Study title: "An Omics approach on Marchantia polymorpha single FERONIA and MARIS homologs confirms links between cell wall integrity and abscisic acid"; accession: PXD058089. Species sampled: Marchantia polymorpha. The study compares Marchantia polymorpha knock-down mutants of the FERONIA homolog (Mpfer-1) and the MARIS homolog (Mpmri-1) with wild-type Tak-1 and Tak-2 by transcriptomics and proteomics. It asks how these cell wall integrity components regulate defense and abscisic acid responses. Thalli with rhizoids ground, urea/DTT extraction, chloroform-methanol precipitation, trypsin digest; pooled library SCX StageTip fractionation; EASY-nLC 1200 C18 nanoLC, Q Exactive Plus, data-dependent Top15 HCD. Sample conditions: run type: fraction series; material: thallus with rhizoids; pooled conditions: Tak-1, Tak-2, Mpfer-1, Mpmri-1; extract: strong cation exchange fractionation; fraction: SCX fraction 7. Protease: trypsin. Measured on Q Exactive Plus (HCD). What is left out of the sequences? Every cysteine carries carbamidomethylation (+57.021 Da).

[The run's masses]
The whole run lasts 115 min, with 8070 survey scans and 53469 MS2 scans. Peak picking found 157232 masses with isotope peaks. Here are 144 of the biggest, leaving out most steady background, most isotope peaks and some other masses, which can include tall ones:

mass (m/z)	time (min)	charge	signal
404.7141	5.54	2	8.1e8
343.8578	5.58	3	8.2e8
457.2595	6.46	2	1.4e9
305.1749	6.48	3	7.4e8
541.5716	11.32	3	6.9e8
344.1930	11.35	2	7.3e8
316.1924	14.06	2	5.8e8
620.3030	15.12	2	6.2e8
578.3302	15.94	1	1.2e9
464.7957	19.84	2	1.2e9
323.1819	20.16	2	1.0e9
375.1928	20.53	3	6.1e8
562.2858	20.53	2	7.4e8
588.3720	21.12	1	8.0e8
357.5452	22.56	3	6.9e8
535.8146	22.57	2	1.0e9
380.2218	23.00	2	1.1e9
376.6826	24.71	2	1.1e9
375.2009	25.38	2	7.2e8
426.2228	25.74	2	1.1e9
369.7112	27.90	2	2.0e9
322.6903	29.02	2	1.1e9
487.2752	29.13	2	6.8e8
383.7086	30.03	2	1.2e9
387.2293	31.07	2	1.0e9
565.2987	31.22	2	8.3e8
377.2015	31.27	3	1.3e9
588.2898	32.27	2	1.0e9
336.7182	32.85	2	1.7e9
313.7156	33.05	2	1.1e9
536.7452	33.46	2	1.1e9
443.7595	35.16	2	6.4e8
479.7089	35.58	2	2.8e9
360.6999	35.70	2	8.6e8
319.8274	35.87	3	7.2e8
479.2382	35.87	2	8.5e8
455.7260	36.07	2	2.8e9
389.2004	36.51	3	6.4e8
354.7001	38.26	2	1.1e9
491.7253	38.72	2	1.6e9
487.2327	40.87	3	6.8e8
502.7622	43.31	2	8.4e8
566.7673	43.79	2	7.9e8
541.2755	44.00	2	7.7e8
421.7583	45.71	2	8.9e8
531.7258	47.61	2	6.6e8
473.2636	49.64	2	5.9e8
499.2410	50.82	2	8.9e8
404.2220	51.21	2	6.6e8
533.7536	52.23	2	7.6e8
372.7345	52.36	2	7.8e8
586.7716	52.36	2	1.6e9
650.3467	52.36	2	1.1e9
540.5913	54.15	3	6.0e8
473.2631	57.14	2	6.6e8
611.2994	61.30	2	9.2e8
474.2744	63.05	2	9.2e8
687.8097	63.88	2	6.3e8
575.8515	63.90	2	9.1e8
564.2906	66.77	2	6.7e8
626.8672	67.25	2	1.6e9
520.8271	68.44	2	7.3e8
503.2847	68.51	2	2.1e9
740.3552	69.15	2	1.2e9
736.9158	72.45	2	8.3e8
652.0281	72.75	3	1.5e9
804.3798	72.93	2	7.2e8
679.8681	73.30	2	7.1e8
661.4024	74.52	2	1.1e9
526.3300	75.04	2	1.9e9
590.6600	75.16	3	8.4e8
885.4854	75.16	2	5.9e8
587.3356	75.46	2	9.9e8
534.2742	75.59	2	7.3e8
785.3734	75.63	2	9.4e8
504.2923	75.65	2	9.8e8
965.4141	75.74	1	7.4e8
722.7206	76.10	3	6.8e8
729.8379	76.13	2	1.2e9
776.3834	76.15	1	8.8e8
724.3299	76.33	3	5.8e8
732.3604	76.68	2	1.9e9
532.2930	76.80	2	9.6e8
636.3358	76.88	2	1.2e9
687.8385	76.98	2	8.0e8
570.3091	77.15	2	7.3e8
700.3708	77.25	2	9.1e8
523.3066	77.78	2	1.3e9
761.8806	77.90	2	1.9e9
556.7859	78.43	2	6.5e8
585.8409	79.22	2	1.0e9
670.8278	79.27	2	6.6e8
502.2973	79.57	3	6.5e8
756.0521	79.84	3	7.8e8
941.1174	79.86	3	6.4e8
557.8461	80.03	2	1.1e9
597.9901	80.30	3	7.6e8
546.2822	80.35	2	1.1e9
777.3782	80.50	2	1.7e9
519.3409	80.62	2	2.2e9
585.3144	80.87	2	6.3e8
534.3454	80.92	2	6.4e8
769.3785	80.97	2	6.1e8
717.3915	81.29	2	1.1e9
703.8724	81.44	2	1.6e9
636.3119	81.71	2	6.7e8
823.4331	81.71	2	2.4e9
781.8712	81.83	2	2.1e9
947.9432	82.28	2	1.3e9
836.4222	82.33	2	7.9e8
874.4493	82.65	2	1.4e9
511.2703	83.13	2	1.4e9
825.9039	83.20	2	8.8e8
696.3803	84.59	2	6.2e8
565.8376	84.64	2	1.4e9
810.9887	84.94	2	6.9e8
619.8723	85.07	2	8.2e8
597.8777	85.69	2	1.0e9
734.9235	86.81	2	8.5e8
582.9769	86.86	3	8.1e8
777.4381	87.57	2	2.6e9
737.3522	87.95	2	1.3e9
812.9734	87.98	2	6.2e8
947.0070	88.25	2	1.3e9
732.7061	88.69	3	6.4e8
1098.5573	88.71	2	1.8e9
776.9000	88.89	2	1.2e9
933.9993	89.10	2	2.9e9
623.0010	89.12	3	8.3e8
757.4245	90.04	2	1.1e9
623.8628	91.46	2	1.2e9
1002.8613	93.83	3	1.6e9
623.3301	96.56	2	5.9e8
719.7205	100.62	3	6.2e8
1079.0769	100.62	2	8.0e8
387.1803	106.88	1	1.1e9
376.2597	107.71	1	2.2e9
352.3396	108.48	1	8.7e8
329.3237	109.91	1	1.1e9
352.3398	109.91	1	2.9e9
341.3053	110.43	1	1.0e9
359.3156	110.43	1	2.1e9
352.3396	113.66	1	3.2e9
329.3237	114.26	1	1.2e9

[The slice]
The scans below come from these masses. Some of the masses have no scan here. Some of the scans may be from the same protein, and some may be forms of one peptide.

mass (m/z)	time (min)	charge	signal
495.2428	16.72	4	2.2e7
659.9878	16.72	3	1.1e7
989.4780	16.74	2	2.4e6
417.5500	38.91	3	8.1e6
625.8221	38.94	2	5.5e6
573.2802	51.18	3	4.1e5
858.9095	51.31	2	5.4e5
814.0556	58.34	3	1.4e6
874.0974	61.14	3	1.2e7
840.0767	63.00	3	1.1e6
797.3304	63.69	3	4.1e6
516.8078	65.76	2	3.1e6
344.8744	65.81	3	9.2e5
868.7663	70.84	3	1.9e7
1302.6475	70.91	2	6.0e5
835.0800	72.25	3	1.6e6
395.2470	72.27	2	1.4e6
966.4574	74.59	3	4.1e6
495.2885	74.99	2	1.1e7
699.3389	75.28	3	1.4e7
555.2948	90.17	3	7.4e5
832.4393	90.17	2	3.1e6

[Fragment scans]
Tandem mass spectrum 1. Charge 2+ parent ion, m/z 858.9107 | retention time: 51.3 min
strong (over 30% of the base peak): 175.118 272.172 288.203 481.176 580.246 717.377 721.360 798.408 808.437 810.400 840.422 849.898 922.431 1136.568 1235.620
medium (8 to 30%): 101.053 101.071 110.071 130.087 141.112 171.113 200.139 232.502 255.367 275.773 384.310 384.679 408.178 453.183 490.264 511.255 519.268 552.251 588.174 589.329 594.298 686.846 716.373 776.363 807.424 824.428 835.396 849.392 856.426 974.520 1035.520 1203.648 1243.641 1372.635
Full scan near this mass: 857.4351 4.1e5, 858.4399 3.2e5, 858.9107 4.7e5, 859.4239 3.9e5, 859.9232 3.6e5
Fragment ions: {"110.071": "imm(H)", "175.118": "y1", "453.183": "a5", "481.176": "b5", "552.251": "a6", "580.246": "b6", "686.846": "y12^2", "721.360": "y6", "776.363": "b8-H2O", "835.396": "y7", "849.392": "parent-H2O^2", "849.898": "parent-NH3^2", "922.431": "y8", "1035.520": "y9", "1136.568": "y10", "1235.620": "y11"}
Likeliest peptide: GGNDHVTLSNPTNFSR via the M+1 peak
Chance of being right: 0.99
Could also be: nothing close
From: CTLH domain-containing protein (AXG93_392s1340, A0A176WRY7)

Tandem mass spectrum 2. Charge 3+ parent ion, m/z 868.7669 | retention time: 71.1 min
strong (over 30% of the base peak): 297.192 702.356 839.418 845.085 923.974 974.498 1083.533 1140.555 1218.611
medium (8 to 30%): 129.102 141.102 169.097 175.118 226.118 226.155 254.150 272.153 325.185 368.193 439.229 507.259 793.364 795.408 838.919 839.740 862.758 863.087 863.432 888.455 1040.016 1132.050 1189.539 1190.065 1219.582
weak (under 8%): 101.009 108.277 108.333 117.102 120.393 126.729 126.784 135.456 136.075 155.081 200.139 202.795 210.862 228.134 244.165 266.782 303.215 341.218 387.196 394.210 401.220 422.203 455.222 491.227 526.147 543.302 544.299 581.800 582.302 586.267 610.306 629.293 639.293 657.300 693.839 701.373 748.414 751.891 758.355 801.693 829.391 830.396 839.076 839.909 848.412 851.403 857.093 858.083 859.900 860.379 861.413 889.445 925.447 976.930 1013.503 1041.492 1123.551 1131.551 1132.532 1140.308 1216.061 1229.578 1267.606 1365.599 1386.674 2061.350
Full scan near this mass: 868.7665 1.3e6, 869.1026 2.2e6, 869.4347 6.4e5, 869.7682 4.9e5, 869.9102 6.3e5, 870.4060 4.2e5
Fragment ions: {"141.102": "a2", "155.081": "internal-PG", "169.097": "b2", "175.118": "y1", "226.118": "b3", "254.150": "internal-PGV", "272.153": "y4^2", "297.192": "a4", "325.185": "b4", "368.193": "internal-PGVN", "387.196": "y3", "422.203": "b5-NH3", "439.229": "b5", "455.222": "internal-PGVNS", "543.302": "y4", "581.800": "y11^2", "582.302": "y11^2 13C", "586.267": "internal-PGVNSM", "610.306": "y12^2", "639.293": "b7-H2O", "657.300": "b7", "693.839": "y14-NH3^2", "702.356": "y14^2", "751.891": "y15^2", "758.355": "b8", "795.408": "y16^2", "829.391": "b9", "830.396": "y17-NH3^2", "838.919": "y17^2", "839.418": "y17^2 13C", "845.085": "y26^3", "851.403": "y8-H2O", "862.758": "parent-H2O^3", "863.087": "parent-NH3^3", "888.455": "y18^2", "923.974": "y19^2", "974.498": "y20^2", "1040.016": "y21^2", "1083.533": "y22^2", "1131.551": "y23-H2O^2", "1132.050": "y23-NH3^2", "1140.555": "y23^2", "1218.611": "y25^2", "1386.674": "y14-NH3"}
Likeliest peptide: APGVNSMTAVSSVPSGPPVGGPDRPDR
Chance of being right: 0.99
Could also be: nothing close
From: CTLH domain-containing protein (AXG93_392s1340, A0A176WRY7)

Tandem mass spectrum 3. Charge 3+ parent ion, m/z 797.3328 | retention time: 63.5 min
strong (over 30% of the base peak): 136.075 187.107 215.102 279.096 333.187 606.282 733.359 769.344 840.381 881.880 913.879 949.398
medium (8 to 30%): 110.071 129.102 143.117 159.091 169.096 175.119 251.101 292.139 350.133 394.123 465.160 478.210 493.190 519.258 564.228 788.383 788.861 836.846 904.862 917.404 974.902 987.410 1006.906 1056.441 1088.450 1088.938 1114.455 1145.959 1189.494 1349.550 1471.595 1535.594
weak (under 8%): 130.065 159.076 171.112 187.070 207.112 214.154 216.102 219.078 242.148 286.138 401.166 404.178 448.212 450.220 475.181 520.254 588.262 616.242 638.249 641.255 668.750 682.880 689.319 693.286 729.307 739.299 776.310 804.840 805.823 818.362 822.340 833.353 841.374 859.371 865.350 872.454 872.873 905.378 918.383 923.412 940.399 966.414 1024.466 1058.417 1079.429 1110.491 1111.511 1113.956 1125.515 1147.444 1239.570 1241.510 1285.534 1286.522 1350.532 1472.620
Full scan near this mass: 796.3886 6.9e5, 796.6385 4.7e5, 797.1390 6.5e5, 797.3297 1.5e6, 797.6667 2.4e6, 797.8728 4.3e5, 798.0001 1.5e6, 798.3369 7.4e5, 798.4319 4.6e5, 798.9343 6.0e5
Fragment ions: {"110.071": "imm(H)", "136.075": "imm(Y)", "159.076": "internal-SA", "159.091": "imm(W)", "169.096": "internal-AP", "175.119": "y1", "187.070": "internal-DA", "187.107": "a2", "215.102": "b2", "219.078": "internal-M(ox)A", "251.101": "internal-YS", "279.096": "internal-DY", "292.139": "internal-PGH", "333.187": "y3", "350.133": "internal-YDA", "394.123": "internal-DYD", "448.212": "y4", "465.160": "internal-DYDA", "475.181": "b4-H2O", "493.190": "b4", "519.258": "y5", "564.228": "b5", "606.282": "y6", "638.249": "internal-PGHWC", "693.286": "b12-H2O^2", "739.299": "internal-PGHWCT", "769.344": "y7", "804.840": "y14-CH4SO^2", "833.353": "y15-CH4SO^2", "836.846": "y14^2", "840.381": "y8", "865.350": "y15^2", "881.880": "y16-CH4SO^2", "904.862": "y16-H2O^2", "905.378": "y16-NH3^2", "913.879": "y16^2", "917.404": "y17-CH4SO^2", "923.412": "y9-CH4SO", "940.399": "y17-H2O^2", "949.398": "y17^2", "987.410": "y9", "1006.906": "y18^2", "1024.466": "y10-CH4SO", "1079.429": "y19-H2O^2", "1088.450": "y10", "1113.956": "y20-CH4SO^2", "1114.455": "y20-CH4SO^2 13C", "1125.515": "y11-CH4SO", "1145.959": "y20^2", "1189.494": "y11", "1285.534": "y12-CH4SO", "1349.550": "y12"}
Likeliest peptide: VDYDAPGHWCTTM(ox)AYSADGTR
Chance of being right: 0.99
Could also be: nothing close
From: CTLH domain-containing protein (AXG93_392s1340, A0A176WRY7)

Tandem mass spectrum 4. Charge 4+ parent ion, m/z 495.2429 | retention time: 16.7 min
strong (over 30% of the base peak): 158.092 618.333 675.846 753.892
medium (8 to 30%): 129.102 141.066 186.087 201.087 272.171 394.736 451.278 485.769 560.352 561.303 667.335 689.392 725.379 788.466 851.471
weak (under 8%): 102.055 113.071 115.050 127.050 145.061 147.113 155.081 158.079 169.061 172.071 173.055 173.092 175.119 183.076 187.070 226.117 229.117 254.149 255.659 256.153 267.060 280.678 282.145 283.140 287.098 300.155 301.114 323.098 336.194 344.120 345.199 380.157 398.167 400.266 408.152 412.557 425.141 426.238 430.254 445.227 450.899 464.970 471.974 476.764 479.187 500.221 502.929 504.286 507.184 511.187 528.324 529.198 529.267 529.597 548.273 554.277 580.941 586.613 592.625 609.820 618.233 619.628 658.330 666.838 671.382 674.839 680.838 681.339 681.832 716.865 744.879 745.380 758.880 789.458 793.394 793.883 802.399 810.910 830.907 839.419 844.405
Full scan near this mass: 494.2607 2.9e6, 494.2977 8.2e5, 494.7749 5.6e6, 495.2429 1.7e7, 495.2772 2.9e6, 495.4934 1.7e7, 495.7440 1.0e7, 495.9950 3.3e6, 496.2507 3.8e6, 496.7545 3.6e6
Fragment ions: {"102.055": "imm(E)", "145.061": "internal-DG-CO", "158.092": "a2", "169.061": "b2-NH3", "172.071": "internal-GN", "173.055": "internal-DG", "175.119": "y1", "186.087": "b2", "187.070": "internal-AD", "256.153": "y4-NH3^2", "272.171": "y2", "287.098": "internal-DGN", "301.114": "b3", "344.120": "internal-DNN", "400.266": "y3", "412.557": "y10^3", "426.238": "y7^2", "450.899": "y11^3", "500.221": "internal-DNNR", "502.929": "y13^3", "504.286": "y8^2", "511.187": "b6-H2O", "528.324": "y4", "529.198": "b6", "609.820": "y10-NH3^2", "618.333": "y10^2", "666.838": "y11-H2O^2", "667.335": "y11-NH3^2", "675.846": "y11^2", "716.865": "y12-NH3^2", "725.379": "y12^2", "744.879": "y13-H2O^2", "745.380": "y13-NH3^2", "753.892": "y13^2", "802.399": "y14-NH3^2", "810.910": "y14^2", "830.907": "y15-NH3^2", "839.419": "y15^2", "851.471": "y7"}
Likeliest peptide: NADGNGVDNNRPPEQKPR
Chance of being right: 0.99
Could also be: nothing close
From: CTLH domain-containing protein (AXG93_392s1340, A0A176WRY7)
Probable second peptide in the scan: EAVEGSLKR (2+), giving b2 201.087, b3 300.155, y5 560.352, y6 689.392, y7 788.466

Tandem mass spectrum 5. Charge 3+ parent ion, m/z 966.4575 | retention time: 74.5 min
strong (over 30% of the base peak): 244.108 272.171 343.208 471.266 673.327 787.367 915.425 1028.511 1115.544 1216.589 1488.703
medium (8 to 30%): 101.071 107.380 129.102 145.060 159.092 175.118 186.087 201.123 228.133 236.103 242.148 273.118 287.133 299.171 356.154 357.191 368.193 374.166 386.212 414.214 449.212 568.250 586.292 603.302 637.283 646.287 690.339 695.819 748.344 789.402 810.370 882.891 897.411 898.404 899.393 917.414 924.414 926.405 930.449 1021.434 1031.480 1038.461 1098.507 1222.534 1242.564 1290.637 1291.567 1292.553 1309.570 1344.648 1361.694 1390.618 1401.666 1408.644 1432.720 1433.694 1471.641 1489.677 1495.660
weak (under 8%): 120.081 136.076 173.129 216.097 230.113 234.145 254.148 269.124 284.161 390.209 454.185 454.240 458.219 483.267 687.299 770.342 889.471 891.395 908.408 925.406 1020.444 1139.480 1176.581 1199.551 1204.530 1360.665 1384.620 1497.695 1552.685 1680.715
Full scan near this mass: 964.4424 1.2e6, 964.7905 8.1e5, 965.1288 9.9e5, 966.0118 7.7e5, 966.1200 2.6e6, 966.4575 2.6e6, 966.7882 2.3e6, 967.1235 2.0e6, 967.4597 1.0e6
Fragment ions: {"101.071": "imm(Q)", "145.060": "internal-SG", "159.092": "imm(W)", "173.129": "internal-SI-CO", "175.118": "y1", "186.087": "internal-GQ", "201.123": "internal-SI", "228.133": "internal-GIG", "230.113": "internal-QT", "242.148": "internal-IQ", "244.108": "b2", "269.124": "internal-GQT-H2O", "272.171": "y2", "273.118": "internal-SGQ", "287.133": "internal-GQT", "343.208": "y3", "357.191": "b3", "374.166": "internal-SGQT", "414.214": "b4", "449.212": "y8-H2O^2", "454.240": "y4-NH3", "458.219": "y8^2", "471.266": "y4", "586.292": "y5", "673.327": "y6", "770.342": "y7-NH3", "787.367": "y7", "810.370": "b8", "897.411": "y8-H2O", "898.404": "y8-NH3", "915.425": "y8", "924.414": "b9", "1020.444": "b11-H2O", "1021.434": "b11-NH3", "1028.511": "y9", "1038.461": "b11", "1098.507": "y10-NH3", "1115.544": "y10", "1199.551": "y11-NH3", "1204.530": "b13-H2O", "1216.589": "y11", "1222.534": "b13", "1291.567": "b14-H2O", "1292.553": "b14-NH3", "1309.570": "b14", "1344.648": "y12", "1401.666": "y13", "1408.644": "b15", "1488.703": "y14", "1552.685": "b17"}
Likeliest peptide: WGIGPPSDNGGPSSVSGQTSIQNSDQAPR via the M+1 peak
Chance of being right: 0.98
Could also be: nothing close
From: CTLH domain-containing protein (AXG93_392s1340, A0A176WRY7)

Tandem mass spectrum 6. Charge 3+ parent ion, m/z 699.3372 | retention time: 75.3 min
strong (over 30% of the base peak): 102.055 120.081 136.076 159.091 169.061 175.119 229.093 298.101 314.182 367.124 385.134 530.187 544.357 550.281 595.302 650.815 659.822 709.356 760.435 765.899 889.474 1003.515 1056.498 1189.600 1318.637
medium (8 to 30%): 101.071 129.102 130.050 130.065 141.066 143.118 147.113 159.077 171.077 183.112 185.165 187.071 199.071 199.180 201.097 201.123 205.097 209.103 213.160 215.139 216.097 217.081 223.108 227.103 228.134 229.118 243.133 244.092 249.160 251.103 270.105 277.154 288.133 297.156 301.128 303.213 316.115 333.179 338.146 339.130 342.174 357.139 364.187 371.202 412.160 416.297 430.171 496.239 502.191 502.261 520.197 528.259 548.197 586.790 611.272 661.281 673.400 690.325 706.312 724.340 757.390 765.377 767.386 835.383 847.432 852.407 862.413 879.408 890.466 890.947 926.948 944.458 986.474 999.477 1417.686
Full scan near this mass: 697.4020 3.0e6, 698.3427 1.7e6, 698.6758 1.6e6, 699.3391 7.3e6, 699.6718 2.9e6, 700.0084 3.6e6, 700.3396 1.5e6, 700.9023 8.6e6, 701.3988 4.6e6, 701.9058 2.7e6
Fragment ions: {"102.055": "a1", "136.076": "imm(Y)", "159.077": "a2", "159.091": "imm(W)", "169.061": "b2-H2O", "175.119": "y1", "185.165": "internal-LV-CO", "187.071": "b2", "199.071": "internal-ES-H2O", "201.123": "internal-VE-CO", "213.160": "internal-LV", "216.097": "internal-NE-CO", "217.081": "internal-ES", "223.108": "internal-SY-CO", "229.118": "internal-VE", "244.092": "internal-NE", "249.160": "internal-YL-CO", "251.103": "internal-SY", "277.154": "internal-YL", "298.101": "b3-H2O", "301.128": "internal-WN", "303.213": "y2", "316.115": "b3", "364.187": "internal-SYL", "385.134": "b4-H2O", "412.160": "internal-EWN-H2O", "416.297": "y3", "430.171": "internal-EWN", "502.261": "y9^2", "544.357": "y5", "548.197": "b5-H2O", "586.790": "y10-NH3^2", "595.302": "y10^2", "650.815": "y11-H2O^2", "659.822": "y11^2", "661.281": "b6-H2O", "673.400": "y6", "709.356": "y12^2", "757.390": "y13-NH3^2", "760.435": "y7", "765.899": "y13^2", "847.432": "y14^2", "889.474": "y8", "890.947": "y15^2", "1003.515": "y9", "1189.600": "y10", "1318.637": "y11"}
Likeliest peptide: EGESYLVEWNESEGAIKR
Chance of being right: 0.99
Could also be: nothing close
From: CTLH domain-containing protein (AXG93_392s1340, A0A176WRY7)

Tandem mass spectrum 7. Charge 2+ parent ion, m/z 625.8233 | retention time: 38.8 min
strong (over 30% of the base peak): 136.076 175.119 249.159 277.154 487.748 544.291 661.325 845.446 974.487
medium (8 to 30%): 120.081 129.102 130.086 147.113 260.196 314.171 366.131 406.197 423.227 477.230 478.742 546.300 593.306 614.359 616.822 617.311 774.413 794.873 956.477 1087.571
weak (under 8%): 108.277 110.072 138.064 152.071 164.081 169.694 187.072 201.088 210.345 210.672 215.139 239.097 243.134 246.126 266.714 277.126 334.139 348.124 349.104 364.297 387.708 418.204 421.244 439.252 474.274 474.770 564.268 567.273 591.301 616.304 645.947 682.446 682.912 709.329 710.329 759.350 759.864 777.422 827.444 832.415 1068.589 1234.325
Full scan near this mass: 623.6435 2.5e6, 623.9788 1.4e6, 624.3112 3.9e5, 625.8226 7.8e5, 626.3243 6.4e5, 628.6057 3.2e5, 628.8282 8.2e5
Fragment ions: {"136.076": "imm(Y)", "175.119": "y1", "201.088": "internal-EA", "215.139": "internal-LE-CO", "243.134": "internal-LE", "249.159": "a2", "277.154": "b2", "314.171": "internal-LEA", "387.708": "y6^2", "406.197": "b3", "418.204": "y3", "423.227": "y7^2", "477.230": "b4", "478.742": "y8-H2O^2", "487.748": "y8^2", "544.291": "y9^2", "546.300": "y4", "616.822": "parent-H2O^2", "617.311": "parent-NH3^2", "661.325": "y5", "774.413": "y6", "827.444": "y7-H2O", "845.446": "y7", "956.477": "y8-H2O", "974.487": "y8", "1087.571": "y9"}
Likeliest peptide: YLEALDKQDR
Chance of being right: 0.99
Could also be: nothing close
From: CTLH domain-containing protein (AXG93_392s1340, A0A176WRY7)

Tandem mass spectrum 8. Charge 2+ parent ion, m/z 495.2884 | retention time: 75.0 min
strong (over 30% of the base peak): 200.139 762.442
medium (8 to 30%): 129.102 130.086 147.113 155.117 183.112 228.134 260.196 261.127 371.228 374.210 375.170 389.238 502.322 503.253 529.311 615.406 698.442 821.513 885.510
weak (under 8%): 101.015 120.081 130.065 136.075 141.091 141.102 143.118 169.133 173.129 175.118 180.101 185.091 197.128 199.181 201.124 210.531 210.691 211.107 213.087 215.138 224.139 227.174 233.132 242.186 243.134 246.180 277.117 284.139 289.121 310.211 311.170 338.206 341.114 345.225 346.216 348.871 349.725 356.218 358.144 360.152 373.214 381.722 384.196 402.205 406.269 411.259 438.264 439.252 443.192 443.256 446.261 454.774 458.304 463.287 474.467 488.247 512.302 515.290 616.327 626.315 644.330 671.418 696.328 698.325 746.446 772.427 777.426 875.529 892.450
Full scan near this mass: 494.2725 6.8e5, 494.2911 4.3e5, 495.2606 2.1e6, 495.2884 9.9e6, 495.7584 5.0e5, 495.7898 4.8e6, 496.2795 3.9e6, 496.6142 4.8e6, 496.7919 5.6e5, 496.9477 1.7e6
Fragment ions: {"129.102": "y1-H2O", "130.086": "y1-NH3", "147.113": "y1", "199.181": "internal-LI-CO", "200.139": "a2", "211.107": "b2-NH3", "215.138": "internal-IE-CO", "227.174": "internal-LI", "228.134": "b2", "233.132": "internal-IM(ox)-CO", "242.186": "y2-H2O", "243.134": "internal-IE", "260.196": "y2", "261.127": "internal-IM(ox)", "311.170": "b3-CH4SO", "338.206": "internal-LIE-H2O", "349.725": "y6-CH4SO^2", "356.218": "internal-LIE", "358.144": "b3-NH3", "371.228": "y3-H2O", "373.214": "y6-NH3^2", "374.210": "internal-IM(ox)L", "375.170": "b3", "381.722": "y6^2", "389.238": "y3", "406.269": "y7-CH4SO^2", "438.264": "y7^2", "463.287": "parent-CH4SO^2", "502.322": "y4", "503.253": "internal-M(ox)LIE", "615.406": "y5", "698.442": "y6-CH4SO", "762.442": "y6", "875.529": "y7"}
Likeliest peptide: NIM(ox)LIELK
Chance of being right: 0.99
Could also be: nothing close
From: CTLH domain-containing protein (AXG93_392s1340, A0A176WRY7)

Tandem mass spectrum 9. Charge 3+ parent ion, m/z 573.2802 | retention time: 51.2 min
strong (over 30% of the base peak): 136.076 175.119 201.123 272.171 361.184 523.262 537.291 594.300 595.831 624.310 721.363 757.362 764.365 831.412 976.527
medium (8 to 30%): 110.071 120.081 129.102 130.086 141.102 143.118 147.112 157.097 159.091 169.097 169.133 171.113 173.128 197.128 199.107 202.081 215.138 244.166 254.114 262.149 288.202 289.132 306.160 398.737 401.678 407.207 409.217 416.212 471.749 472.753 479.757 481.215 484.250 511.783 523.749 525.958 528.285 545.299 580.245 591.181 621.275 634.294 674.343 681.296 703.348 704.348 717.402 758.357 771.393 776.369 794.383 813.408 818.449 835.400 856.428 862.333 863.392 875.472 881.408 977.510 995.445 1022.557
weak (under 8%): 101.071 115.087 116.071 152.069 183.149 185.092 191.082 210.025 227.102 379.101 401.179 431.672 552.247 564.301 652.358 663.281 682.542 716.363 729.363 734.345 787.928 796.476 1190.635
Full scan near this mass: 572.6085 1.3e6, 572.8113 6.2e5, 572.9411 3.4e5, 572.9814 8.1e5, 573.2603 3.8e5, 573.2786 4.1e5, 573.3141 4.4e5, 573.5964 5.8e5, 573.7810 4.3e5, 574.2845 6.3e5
Fragment ions: {"110.071": "imm(H)", "120.081": "imm(F)", "175.119": "y1", "262.149": "y2", "361.184": "y6^2", "409.217": "y3", "416.212": "internal-TLSN", "523.262": "y4", "552.247": "a6", "580.245": "b6", "624.310": "y5", "663.281": "b7-H2O", "681.296": "b7", "703.348": "y6-H2O", "704.348": "y6-H2O 13C", "721.363": "y6", "776.369": "b8-H2O", "794.383": "b8", "835.400": "y7", "863.392": "b9-H2O", "881.408": "b9", "995.445": "b10"}
Likeliest peptide: GGNDHVTLSNPTNFSR via the M+2 peak
Chance of being right: 0.90
Could also be: nothing close
From: CTLH domain-containing protein (AXG93_392s1340, A0A176WRY7)

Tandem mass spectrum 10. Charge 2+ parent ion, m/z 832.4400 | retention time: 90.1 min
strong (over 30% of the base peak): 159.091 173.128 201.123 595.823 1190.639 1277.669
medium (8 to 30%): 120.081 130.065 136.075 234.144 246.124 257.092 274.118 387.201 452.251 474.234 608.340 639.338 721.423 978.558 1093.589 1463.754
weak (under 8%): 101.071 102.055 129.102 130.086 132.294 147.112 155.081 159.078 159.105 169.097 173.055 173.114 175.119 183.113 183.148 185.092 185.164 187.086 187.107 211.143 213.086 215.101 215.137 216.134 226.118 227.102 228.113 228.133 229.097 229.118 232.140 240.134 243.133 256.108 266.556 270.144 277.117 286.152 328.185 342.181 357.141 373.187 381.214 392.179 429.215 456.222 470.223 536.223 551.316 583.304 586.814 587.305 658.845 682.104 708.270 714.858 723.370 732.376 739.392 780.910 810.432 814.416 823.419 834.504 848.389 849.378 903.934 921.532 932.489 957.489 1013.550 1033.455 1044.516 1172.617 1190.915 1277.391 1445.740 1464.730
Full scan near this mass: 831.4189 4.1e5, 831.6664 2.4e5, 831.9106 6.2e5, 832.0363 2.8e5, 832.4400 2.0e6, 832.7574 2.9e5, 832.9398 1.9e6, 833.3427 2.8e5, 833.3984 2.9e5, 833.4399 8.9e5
Fragment ions: {"120.081": "imm(F)", "129.102": "y1-H2O", "130.086": "y1-NH3", "147.112": "y1", "159.091": "imm(W)", "173.055": "internal-DG", "173.128": "a2", "183.113": "b2-H2O", "185.092": "internal-SP", "201.123": "b2", "213.086": "internal-PD", "216.134": "y2-H2O", "228.133": "internal-GVA", "234.144": "y2", "246.124": "internal-WS-CO", "256.108": "internal-WS-H2O", "274.118": "internal-WS", "286.152": "internal-VW", "357.141": "internal-SPDG", "373.187": "internal-VWS", "381.214": "y3", "387.201": "b3", "452.251": "y4", "456.222": "b4-H2O", "470.223": "internal-PDGSL", "474.234": "b4", "551.316": "y5", "583.304": "internal-PDGSLL", "586.814": "y12-H2O^2", "587.305": "y12-NH3^2", "595.823": "y12^2", "608.340": "y6", "639.338": "y13^2", "721.423": "y7", "723.370": "y14-H2O^2", "732.376": "y14^2", "834.504": "y8", "921.532": "y9", "978.558": "y10", "1093.589": "y11", "1172.617": "y12-H2O", "1190.639": "y12", "1277.669": "y13", "1445.740": "y14-H2O", "1463.754": "y14"}
Likeliest peptide: TVWSPDGSLLGVAFSK
Chance of being right: 0.99
Could also be: nothing close
From: CTLH domain-containing protein (AXG93_392s1340, A0A176WRY7)

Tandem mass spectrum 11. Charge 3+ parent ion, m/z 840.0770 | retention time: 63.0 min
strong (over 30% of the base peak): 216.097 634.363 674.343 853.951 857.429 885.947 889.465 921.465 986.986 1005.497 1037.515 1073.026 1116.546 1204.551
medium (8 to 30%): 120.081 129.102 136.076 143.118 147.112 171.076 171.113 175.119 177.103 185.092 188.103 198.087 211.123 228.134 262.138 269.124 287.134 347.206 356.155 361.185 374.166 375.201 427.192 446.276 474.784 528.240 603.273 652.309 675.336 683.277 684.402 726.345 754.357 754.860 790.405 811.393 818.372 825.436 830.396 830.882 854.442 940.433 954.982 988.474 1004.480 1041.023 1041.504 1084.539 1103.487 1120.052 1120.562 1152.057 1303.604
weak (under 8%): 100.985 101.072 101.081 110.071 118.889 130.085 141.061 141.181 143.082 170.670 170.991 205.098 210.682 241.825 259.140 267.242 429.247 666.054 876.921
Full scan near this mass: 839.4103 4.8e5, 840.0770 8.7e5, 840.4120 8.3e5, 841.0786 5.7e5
Fragment ions: {"101.072": "imm(Q)", "175.119": "y1", "185.092": "internal-PS", "188.103": "a2", "198.087": "b2-H2O", "216.097": "b2", "228.134": "internal-NL", "259.140": "a3", "269.124": "b3-H2O", "287.134": "b3", "356.155": "b4-H2O", "374.166": "b4", "427.192": "b5-H2O", "528.240": "b6-H2O", "634.363": "y12^2", "825.436": "y16-CH4SO^2", "853.951": "y17-CH4SO^2", "857.429": "y16^2", "885.947": "y17^2", "889.465": "y18-CH4SO^2", "921.465": "y18^2", "954.982": "y19-CH4SO^2", "986.986": "y19^2", "1037.515": "y20^2", "1041.023": "y21-CH4SO^2", "1073.026": "y21^2", "1084.539": "y22-CH4SO^2", "1116.546": "y22^2", "1152.057": "y23^2"}
Likeliest peptide: NTASATMAGPSM(ox)DGSNLIVGQARPR
Chance of being right: 0.90
Could also be: nothing close
From: CTLH domain-containing protein (AXG93_392s1340, A0A176WRY7)

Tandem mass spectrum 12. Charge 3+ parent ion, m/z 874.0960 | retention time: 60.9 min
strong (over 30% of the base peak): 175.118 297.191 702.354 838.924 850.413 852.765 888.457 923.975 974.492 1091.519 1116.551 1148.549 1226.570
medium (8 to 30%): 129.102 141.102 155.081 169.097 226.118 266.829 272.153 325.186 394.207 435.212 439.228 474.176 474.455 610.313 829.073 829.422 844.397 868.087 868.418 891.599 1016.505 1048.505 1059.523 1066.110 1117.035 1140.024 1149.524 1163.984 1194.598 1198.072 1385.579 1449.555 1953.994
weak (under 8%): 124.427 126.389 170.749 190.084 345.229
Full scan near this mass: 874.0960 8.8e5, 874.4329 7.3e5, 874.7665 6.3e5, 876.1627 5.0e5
Compared with scan 2, the neutral mass is about 15.99 Da heavier. The peaks in common include scan 2's y1, y4^2, y12^2, y14^2, y17^2, y18^2, y19^2 and y20^2. Moved by the same mass, divided by the ion's charge: scan 2's y22^2 to 1091.519, y23^2 to 1148.549, y26^3 to 850.413.
Fragment ions: {"141.102": "a2", "155.081": "internal-PG", "169.097": "b2", "175.118": "y1", "226.118": "b3", "272.153": "y4^2", "297.191": "a4", "325.186": "b4", "435.212": "y8^2", "439.228": "b5", "610.313": "y12^2", "702.354": "y14^2", "838.924": "y17^2", "850.413": "y26^3", "852.765": "parent-CH4SO^3", "868.087": "parent-H2O^3", "868.418": "parent-NH3^3", "888.457": "y18^2", "923.975": "y19^2", "974.492": "y20^2", "1048.505": "y10-NH3", "1059.523": "y22-CH4SO^2", "1091.519": "y22^2", "1116.551": "y23-CH4SO^2", "1140.024": "y23-NH3^2", "1148.549": "y23^2", "1198.072": "y24^2"}
Likeliest peptide: APGVNSM(ox)TAVSSVPSGPPVGGPDRPDR
Chance of being right: 0.99
Could also be: nothing close
From: CTLH domain-containing protein (AXG93_392s1340, A0A176WRY7)

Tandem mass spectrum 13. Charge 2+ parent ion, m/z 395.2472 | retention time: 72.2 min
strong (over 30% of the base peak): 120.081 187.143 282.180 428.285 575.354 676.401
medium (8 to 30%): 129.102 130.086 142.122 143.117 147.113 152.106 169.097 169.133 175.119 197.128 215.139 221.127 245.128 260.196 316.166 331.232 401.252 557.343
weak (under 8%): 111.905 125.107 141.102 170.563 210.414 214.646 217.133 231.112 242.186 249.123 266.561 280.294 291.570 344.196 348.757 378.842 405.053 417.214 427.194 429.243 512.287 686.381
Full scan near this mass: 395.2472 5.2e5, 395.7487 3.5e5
Fragment ions: {"120.081": "imm(F)", "129.102": "y1-H2O", "130.086": "y1-NH3", "141.102": "internal-PA-CO", "147.113": "y1", "169.097": "internal-PA", "187.143": "a2", "197.128": "b2-H2O", "214.646": "y4^2", "215.139": "b2", "217.133": "internal-FP-CO", "221.127": "internal-TF-CO", "231.112": "internal-TF-H2O", "242.186": "y2-H2O", "245.128": "internal-FP", "249.123": "internal-TF", "260.196": "y2", "282.180": "internal-PAL", "316.166": "internal-FPA", "331.232": "y3", "344.196": "b3-H2O", "417.214": "internal-TFPA", "428.285": "y4", "512.287": "b5-H2O", "575.354": "y5", "676.401": "y6"}
Likeliest peptide: LTFPALK
Chance of being right: 0.99
Could also be: nothing close
From: CTLH domain-containing protein (AXG93_392s1340, A0A176WRY7)

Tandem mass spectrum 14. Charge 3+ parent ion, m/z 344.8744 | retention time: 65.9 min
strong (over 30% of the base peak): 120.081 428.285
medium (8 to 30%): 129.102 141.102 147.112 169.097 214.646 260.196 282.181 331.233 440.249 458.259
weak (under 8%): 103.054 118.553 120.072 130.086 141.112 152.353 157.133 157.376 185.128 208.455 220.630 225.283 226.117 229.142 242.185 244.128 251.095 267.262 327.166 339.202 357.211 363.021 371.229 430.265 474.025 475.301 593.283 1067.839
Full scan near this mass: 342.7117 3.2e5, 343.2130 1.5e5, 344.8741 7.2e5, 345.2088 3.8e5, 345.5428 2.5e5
Against scan 13, the neutral mass is about 243.12 Da heavier. The peaks in common include that scan's y1, y2, y3, y4 and y4^2. Moved by the same mass: scan 13's b2 to 458.259 (b4 here).
Fragment ions: {"120.081": "imm(F)", "129.102": "y1-H2O", "130.086": "y1-NH3", "141.102": "internal-PA-CO", "147.112": "y1", "157.133": "internal-AL-CO", "169.097": "internal-PA", "185.128": "internal-AL", "214.646": "y4^2", "220.630": "b4-H2O^2", "226.117": "b2-H2O", "242.185": "y2-H2O", "244.128": "b2", "260.196": "y2", "282.181": "internal-PAL", "331.233": "y3", "357.211": "b3", "428.285": "y4", "430.265": "a4", "440.249": "b4-H2O", "458.259": "b4"}
Likeliest peptide: DKLTFPALK
Chance of being right: 0.99
Could also be: nothing close
From: CTLH domain-containing protein (AXG93_392s1340, A0A176WRY7)

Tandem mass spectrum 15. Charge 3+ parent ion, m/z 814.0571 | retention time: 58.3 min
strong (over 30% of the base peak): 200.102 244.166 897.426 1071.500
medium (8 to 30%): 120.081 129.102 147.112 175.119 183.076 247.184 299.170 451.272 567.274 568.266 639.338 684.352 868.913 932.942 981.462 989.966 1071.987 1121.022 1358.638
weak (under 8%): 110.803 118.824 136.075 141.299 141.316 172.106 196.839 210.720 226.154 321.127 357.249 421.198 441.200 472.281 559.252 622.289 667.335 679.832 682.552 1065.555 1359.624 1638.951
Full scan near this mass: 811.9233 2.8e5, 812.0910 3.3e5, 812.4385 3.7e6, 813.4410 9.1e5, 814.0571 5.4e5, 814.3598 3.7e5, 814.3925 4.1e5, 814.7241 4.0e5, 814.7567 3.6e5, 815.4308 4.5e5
Fragment ions: {"129.102": "y1-H2O", "136.075": "imm(Y)", "147.112": "y1", "172.106": "a2", "183.076": "b2-NH3", "200.102": "b2", "226.154": "y2-H2O", "244.166": "y2", "299.170": "b3", "357.249": "y3", "441.200": "internal-PDDL", "472.281": "y4", "559.252": "b5-NH3", "567.274": "y10^2", "622.289": "y11-H2O^2", "667.335": "y6-NH3", "679.832": "y12^2", "684.352": "y6", "868.913": "y16^2", "897.426": "y17^2", "932.942": "y18^2", "981.462": "y19-NH3^2", "989.966": "y19^2", "1071.500": "y20^2", "1121.022": "y21^2", "1358.638": "y12"}
Likeliest peptide: AQVYNAGGPSHPQNAYTPDDLPK
Chance of being right: 0.99
Could also be: nothing close
From: CTLH domain-containing protein (AXG93_392s1340, A0A176WRY7)

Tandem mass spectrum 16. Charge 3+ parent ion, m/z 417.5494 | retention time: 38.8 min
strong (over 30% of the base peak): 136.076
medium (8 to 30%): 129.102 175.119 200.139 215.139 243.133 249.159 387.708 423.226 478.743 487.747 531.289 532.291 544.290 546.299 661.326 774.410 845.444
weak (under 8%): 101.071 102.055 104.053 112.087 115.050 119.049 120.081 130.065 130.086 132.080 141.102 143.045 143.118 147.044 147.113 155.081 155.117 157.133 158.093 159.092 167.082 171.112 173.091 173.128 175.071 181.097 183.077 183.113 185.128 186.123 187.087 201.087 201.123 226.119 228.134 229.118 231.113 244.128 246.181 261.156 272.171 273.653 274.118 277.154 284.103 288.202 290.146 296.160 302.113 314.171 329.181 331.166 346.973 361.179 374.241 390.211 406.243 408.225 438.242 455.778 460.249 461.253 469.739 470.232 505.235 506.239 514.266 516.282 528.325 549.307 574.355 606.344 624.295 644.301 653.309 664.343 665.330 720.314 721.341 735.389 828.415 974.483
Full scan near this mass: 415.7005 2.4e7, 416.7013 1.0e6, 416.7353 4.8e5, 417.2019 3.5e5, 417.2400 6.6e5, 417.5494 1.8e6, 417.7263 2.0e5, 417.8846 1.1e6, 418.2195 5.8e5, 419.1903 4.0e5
The same neutral mass as scan 7, at another charge and at about the same time. Shared peaks include scan 7's y5, y6, y6^2, y7, y7^2, y8, y8^2 and y9^2.
Fragment ions: {"101.071": "imm(Q)", "102.055": "imm(E)", "112.087": "imm(R-NH3)", "136.076": "imm(Y)", "157.133": "internal-AL-CO", "158.093": "y1-NH3", "173.091": "internal-EA-CO", "175.119": "y1", "183.077": "internal-EA-H2O", "185.128": "internal-AL", "201.087": "internal-EA", "201.123": "internal-LD-CO", "215.139": "internal-LE-CO", "229.118": "internal-LD", "243.133": "internal-LE", "244.128": "internal-DK", "249.159": "a2", "273.653": "y4^2", "277.154": "b2", "290.146": "y2", "296.160": "internal-LEA-H2O", "314.171": "internal-LEA", "331.166": "y5^2", "387.708": "y6^2", "423.226": "y7^2", "478.743": "y8-H2O^2", "487.747": "y8^2", "544.290": "y9^2", "546.299": "y4", "644.301": "y5-NH3", "661.326": "y5", "774.410": "y6", "828.415": "y7-NH3", "845.444": "y7", "974.483": "y8"}
Likeliest peptide: YLEALDKQDR
Chance of being right: 0.99
Could also be: nothing close
From: CTLH domain-containing protein (AXG93_392s1340, A0A176WRY7)

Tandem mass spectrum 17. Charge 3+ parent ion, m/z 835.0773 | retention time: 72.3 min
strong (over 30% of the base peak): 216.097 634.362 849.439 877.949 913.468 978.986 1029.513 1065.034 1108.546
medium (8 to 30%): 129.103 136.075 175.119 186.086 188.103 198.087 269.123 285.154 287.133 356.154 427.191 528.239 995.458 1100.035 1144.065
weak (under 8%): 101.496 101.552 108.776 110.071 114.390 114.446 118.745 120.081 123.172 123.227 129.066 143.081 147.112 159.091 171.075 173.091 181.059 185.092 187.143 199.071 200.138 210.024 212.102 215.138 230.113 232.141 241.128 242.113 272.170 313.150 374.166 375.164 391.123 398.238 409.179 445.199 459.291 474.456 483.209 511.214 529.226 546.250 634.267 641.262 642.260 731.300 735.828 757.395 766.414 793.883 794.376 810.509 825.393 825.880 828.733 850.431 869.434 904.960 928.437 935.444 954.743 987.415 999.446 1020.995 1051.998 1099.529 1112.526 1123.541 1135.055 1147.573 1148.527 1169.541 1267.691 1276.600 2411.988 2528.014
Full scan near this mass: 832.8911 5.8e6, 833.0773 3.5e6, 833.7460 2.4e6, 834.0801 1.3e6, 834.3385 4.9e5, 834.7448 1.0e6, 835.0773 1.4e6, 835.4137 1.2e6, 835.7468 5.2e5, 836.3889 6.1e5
Fragment ions: {"129.066": "internal-AG", "173.091": "internal-TA", "175.119": "y1", "185.092": "internal-PS", "186.086": "internal-GQ", "188.103": "a2", "198.087": "b2-H2O", "199.071": "b2-NH3", "212.102": "internal-ASA-H2O", "216.097": "b2", "230.113": "internal-ASA", "242.113": "internal-GPS", "269.123": "b3-H2O", "272.170": "y2", "285.154": "internal-VGQ", "287.133": "b3", "313.150": "internal-AGPS", "356.154": "b4-H2O", "374.166": "b4", "398.238": "internal-IVGQ", "427.191": "b5-H2O", "445.199": "b5", "528.239": "b6-H2O", "529.226": "b6-NH3", "546.250": "b6", "634.362": "y12^2", "731.300": "b8-NH3", "757.395": "y14^2", "828.733": "parent-H2O^3", "849.439": "y16^2", "869.434": "y17-NH3^2", "877.949": "y17^2", "904.960": "y18-NH3^2", "913.468": "y18^2", "978.986": "y19^2", "1020.995": "y20-NH3^2", "1029.513": "y20^2", "1065.034": "y21^2", "1100.035": "y22-NH3^2", "1108.546": "y22^2", "1135.055": "y23-H2O^2", "1144.065": "y23^2"}
Likeliest peptide: NTASATMAGPSMDGSNLIVGQARPR via the M+1 peak
Chance of being right: 0.99
Could also be: nothing close
From: CTLH domain-containing protein (AXG93_392s1340, A0A176WRY7)

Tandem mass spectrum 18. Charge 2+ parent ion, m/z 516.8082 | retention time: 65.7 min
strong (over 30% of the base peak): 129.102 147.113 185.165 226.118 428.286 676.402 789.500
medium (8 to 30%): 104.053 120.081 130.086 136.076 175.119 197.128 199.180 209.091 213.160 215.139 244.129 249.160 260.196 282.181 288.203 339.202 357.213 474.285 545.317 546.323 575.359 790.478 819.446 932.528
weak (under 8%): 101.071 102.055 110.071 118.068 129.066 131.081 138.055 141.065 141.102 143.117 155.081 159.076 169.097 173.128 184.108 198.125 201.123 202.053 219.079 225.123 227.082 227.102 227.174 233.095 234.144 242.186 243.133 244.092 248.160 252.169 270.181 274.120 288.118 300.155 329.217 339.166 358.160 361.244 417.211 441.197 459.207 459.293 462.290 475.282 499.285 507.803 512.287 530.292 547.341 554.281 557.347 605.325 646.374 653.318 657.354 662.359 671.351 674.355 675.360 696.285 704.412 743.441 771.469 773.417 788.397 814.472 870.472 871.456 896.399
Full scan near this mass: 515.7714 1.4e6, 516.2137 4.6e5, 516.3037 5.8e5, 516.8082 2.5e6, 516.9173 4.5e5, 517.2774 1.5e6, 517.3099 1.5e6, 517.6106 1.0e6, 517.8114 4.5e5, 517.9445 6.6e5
Same neutral mass as scan 14, in a different charge state and at about the same time. Shared peaks include that scan's b2, b3, y1, y2 and y4.
Fragment ions: {"120.081": "imm(F)", "129.102": "y1-H2O", "130.086": "y1-NH3", "147.113": "y1", "226.118": "b2-H2O", "227.102": "b2-NH3", "242.186": "y2-H2O", "244.129": "b2", "260.196": "y2", "282.181": "internal-PAL", "329.217": "a3", "339.202": "b3-H2O", "357.213": "b3", "417.211": "internal-TFPA", "428.286": "y4", "459.293": "y8^2", "507.803": "parent-H2O^2", "575.359": "y5", "605.325": "b5", "676.402": "y6", "771.469": "y7-H2O", "773.417": "b7"}
Likeliest peptide: DKLTFPALK
Chance of being right: 0.99
Could also be: nothing close
From: CTLH domain-containing protein (AXG93_392s1340, A0A176WRY7)

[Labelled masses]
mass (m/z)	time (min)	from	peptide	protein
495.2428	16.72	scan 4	NADGNGVDNNRPPEQKPR	CTLH domain-containing protein (A0A176WRY7)
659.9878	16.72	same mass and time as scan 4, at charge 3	NADGNGVDNNRPPEQKPR	CTLH domain-containing protein (A0A176WRY7)
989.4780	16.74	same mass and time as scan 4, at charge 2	NADGNGVDNNRPPEQKPR	CTLH domain-containing protein (A0A176WRY7)
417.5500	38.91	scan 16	YLEALDKQDR	CTLH domain-containing protein (A0A176WRY7)
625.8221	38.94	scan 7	YLEALDKQDR	CTLH domain-containing protein (A0A176WRY7)
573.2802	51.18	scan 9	GGNDHVTLSNPTNFSR via the M+2 peak	CTLH domain-containing protein (A0A176WRY7)
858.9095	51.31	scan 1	GGNDHVTLSNPTNFSR via the M+1 peak	CTLH domain-containing protein (A0A176WRY7)
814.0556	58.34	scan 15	AQVYNAGGPSHPQNAYTPDDLPK	CTLH domain-containing protein (A0A176WRY7)
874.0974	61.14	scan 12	APGVNSM(ox)TAVSSVPSGPPVGGPDRPDR	CTLH domain-containing protein (A0A176WRY7)
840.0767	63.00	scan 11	NTASATMAGPSM(ox)DGSNLIVGQARPR	CTLH domain-containing protein (A0A176WRY7)
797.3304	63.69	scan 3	VDYDAPGHWCTTM(ox)AYSADGTR	CTLH domain-containing protein (A0A176WRY7)
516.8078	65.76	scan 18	DKLTFPALK	CTLH domain-containing protein (A0A176WRY7)
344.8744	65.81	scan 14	DKLTFPALK	CTLH domain-containing protein (A0A176WRY7)
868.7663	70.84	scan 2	APGVNSMTAVSSVPSGPPVGGPDRPDR	CTLH domain-containing protein (A0A176WRY7)
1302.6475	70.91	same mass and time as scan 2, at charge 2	APGVNSMTAVSSVPSGPPVGGPDRPDR	CTLH domain-containing protein (A0A176WRY7)
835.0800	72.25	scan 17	NTASATMAGPSMDGSNLIVGQARPR via the M+1 peak	CTLH domain-containing protein (A0A176WRY7)
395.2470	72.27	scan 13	LTFPALK	CTLH domain-containing protein (A0A176WRY7)
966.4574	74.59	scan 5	WGIGPPSDNGGPSSVSGQTSIQNSDQAPR via the M+1 peak	CTLH domain-containing protein (A0A176WRY7)
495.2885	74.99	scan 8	NIM(ox)LIELK	CTLH domain-containing protein (A0A176WRY7)
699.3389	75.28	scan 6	EGESYLVEWNESEGAIKR	CTLH domain-containing protein (A0A176WRY7)
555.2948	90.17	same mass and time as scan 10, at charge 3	TVWSPDGSLLGVAFSK	CTLH domain-containing protein (A0A176WRY7)
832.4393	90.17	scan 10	TVWSPDGSLLGVAFSK	CTLH domain-containing protein (A0A176WRY7)

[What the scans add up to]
- Scans 1, 2, 3, 4, 5, 6, 7, 8, 9, 10, 11, 12, 13, 14, 15, 16, 17 and 18: 13 peptides of CTLH domain-containing protein (AXG93_392s1340, A0A176WRY7). These scans cover residues 81-90, 141-148, 159-167, 326-348, 425-440, 546-566, 575-592, 701-752, 755-788 and 1156-1184 of its 1184 residues.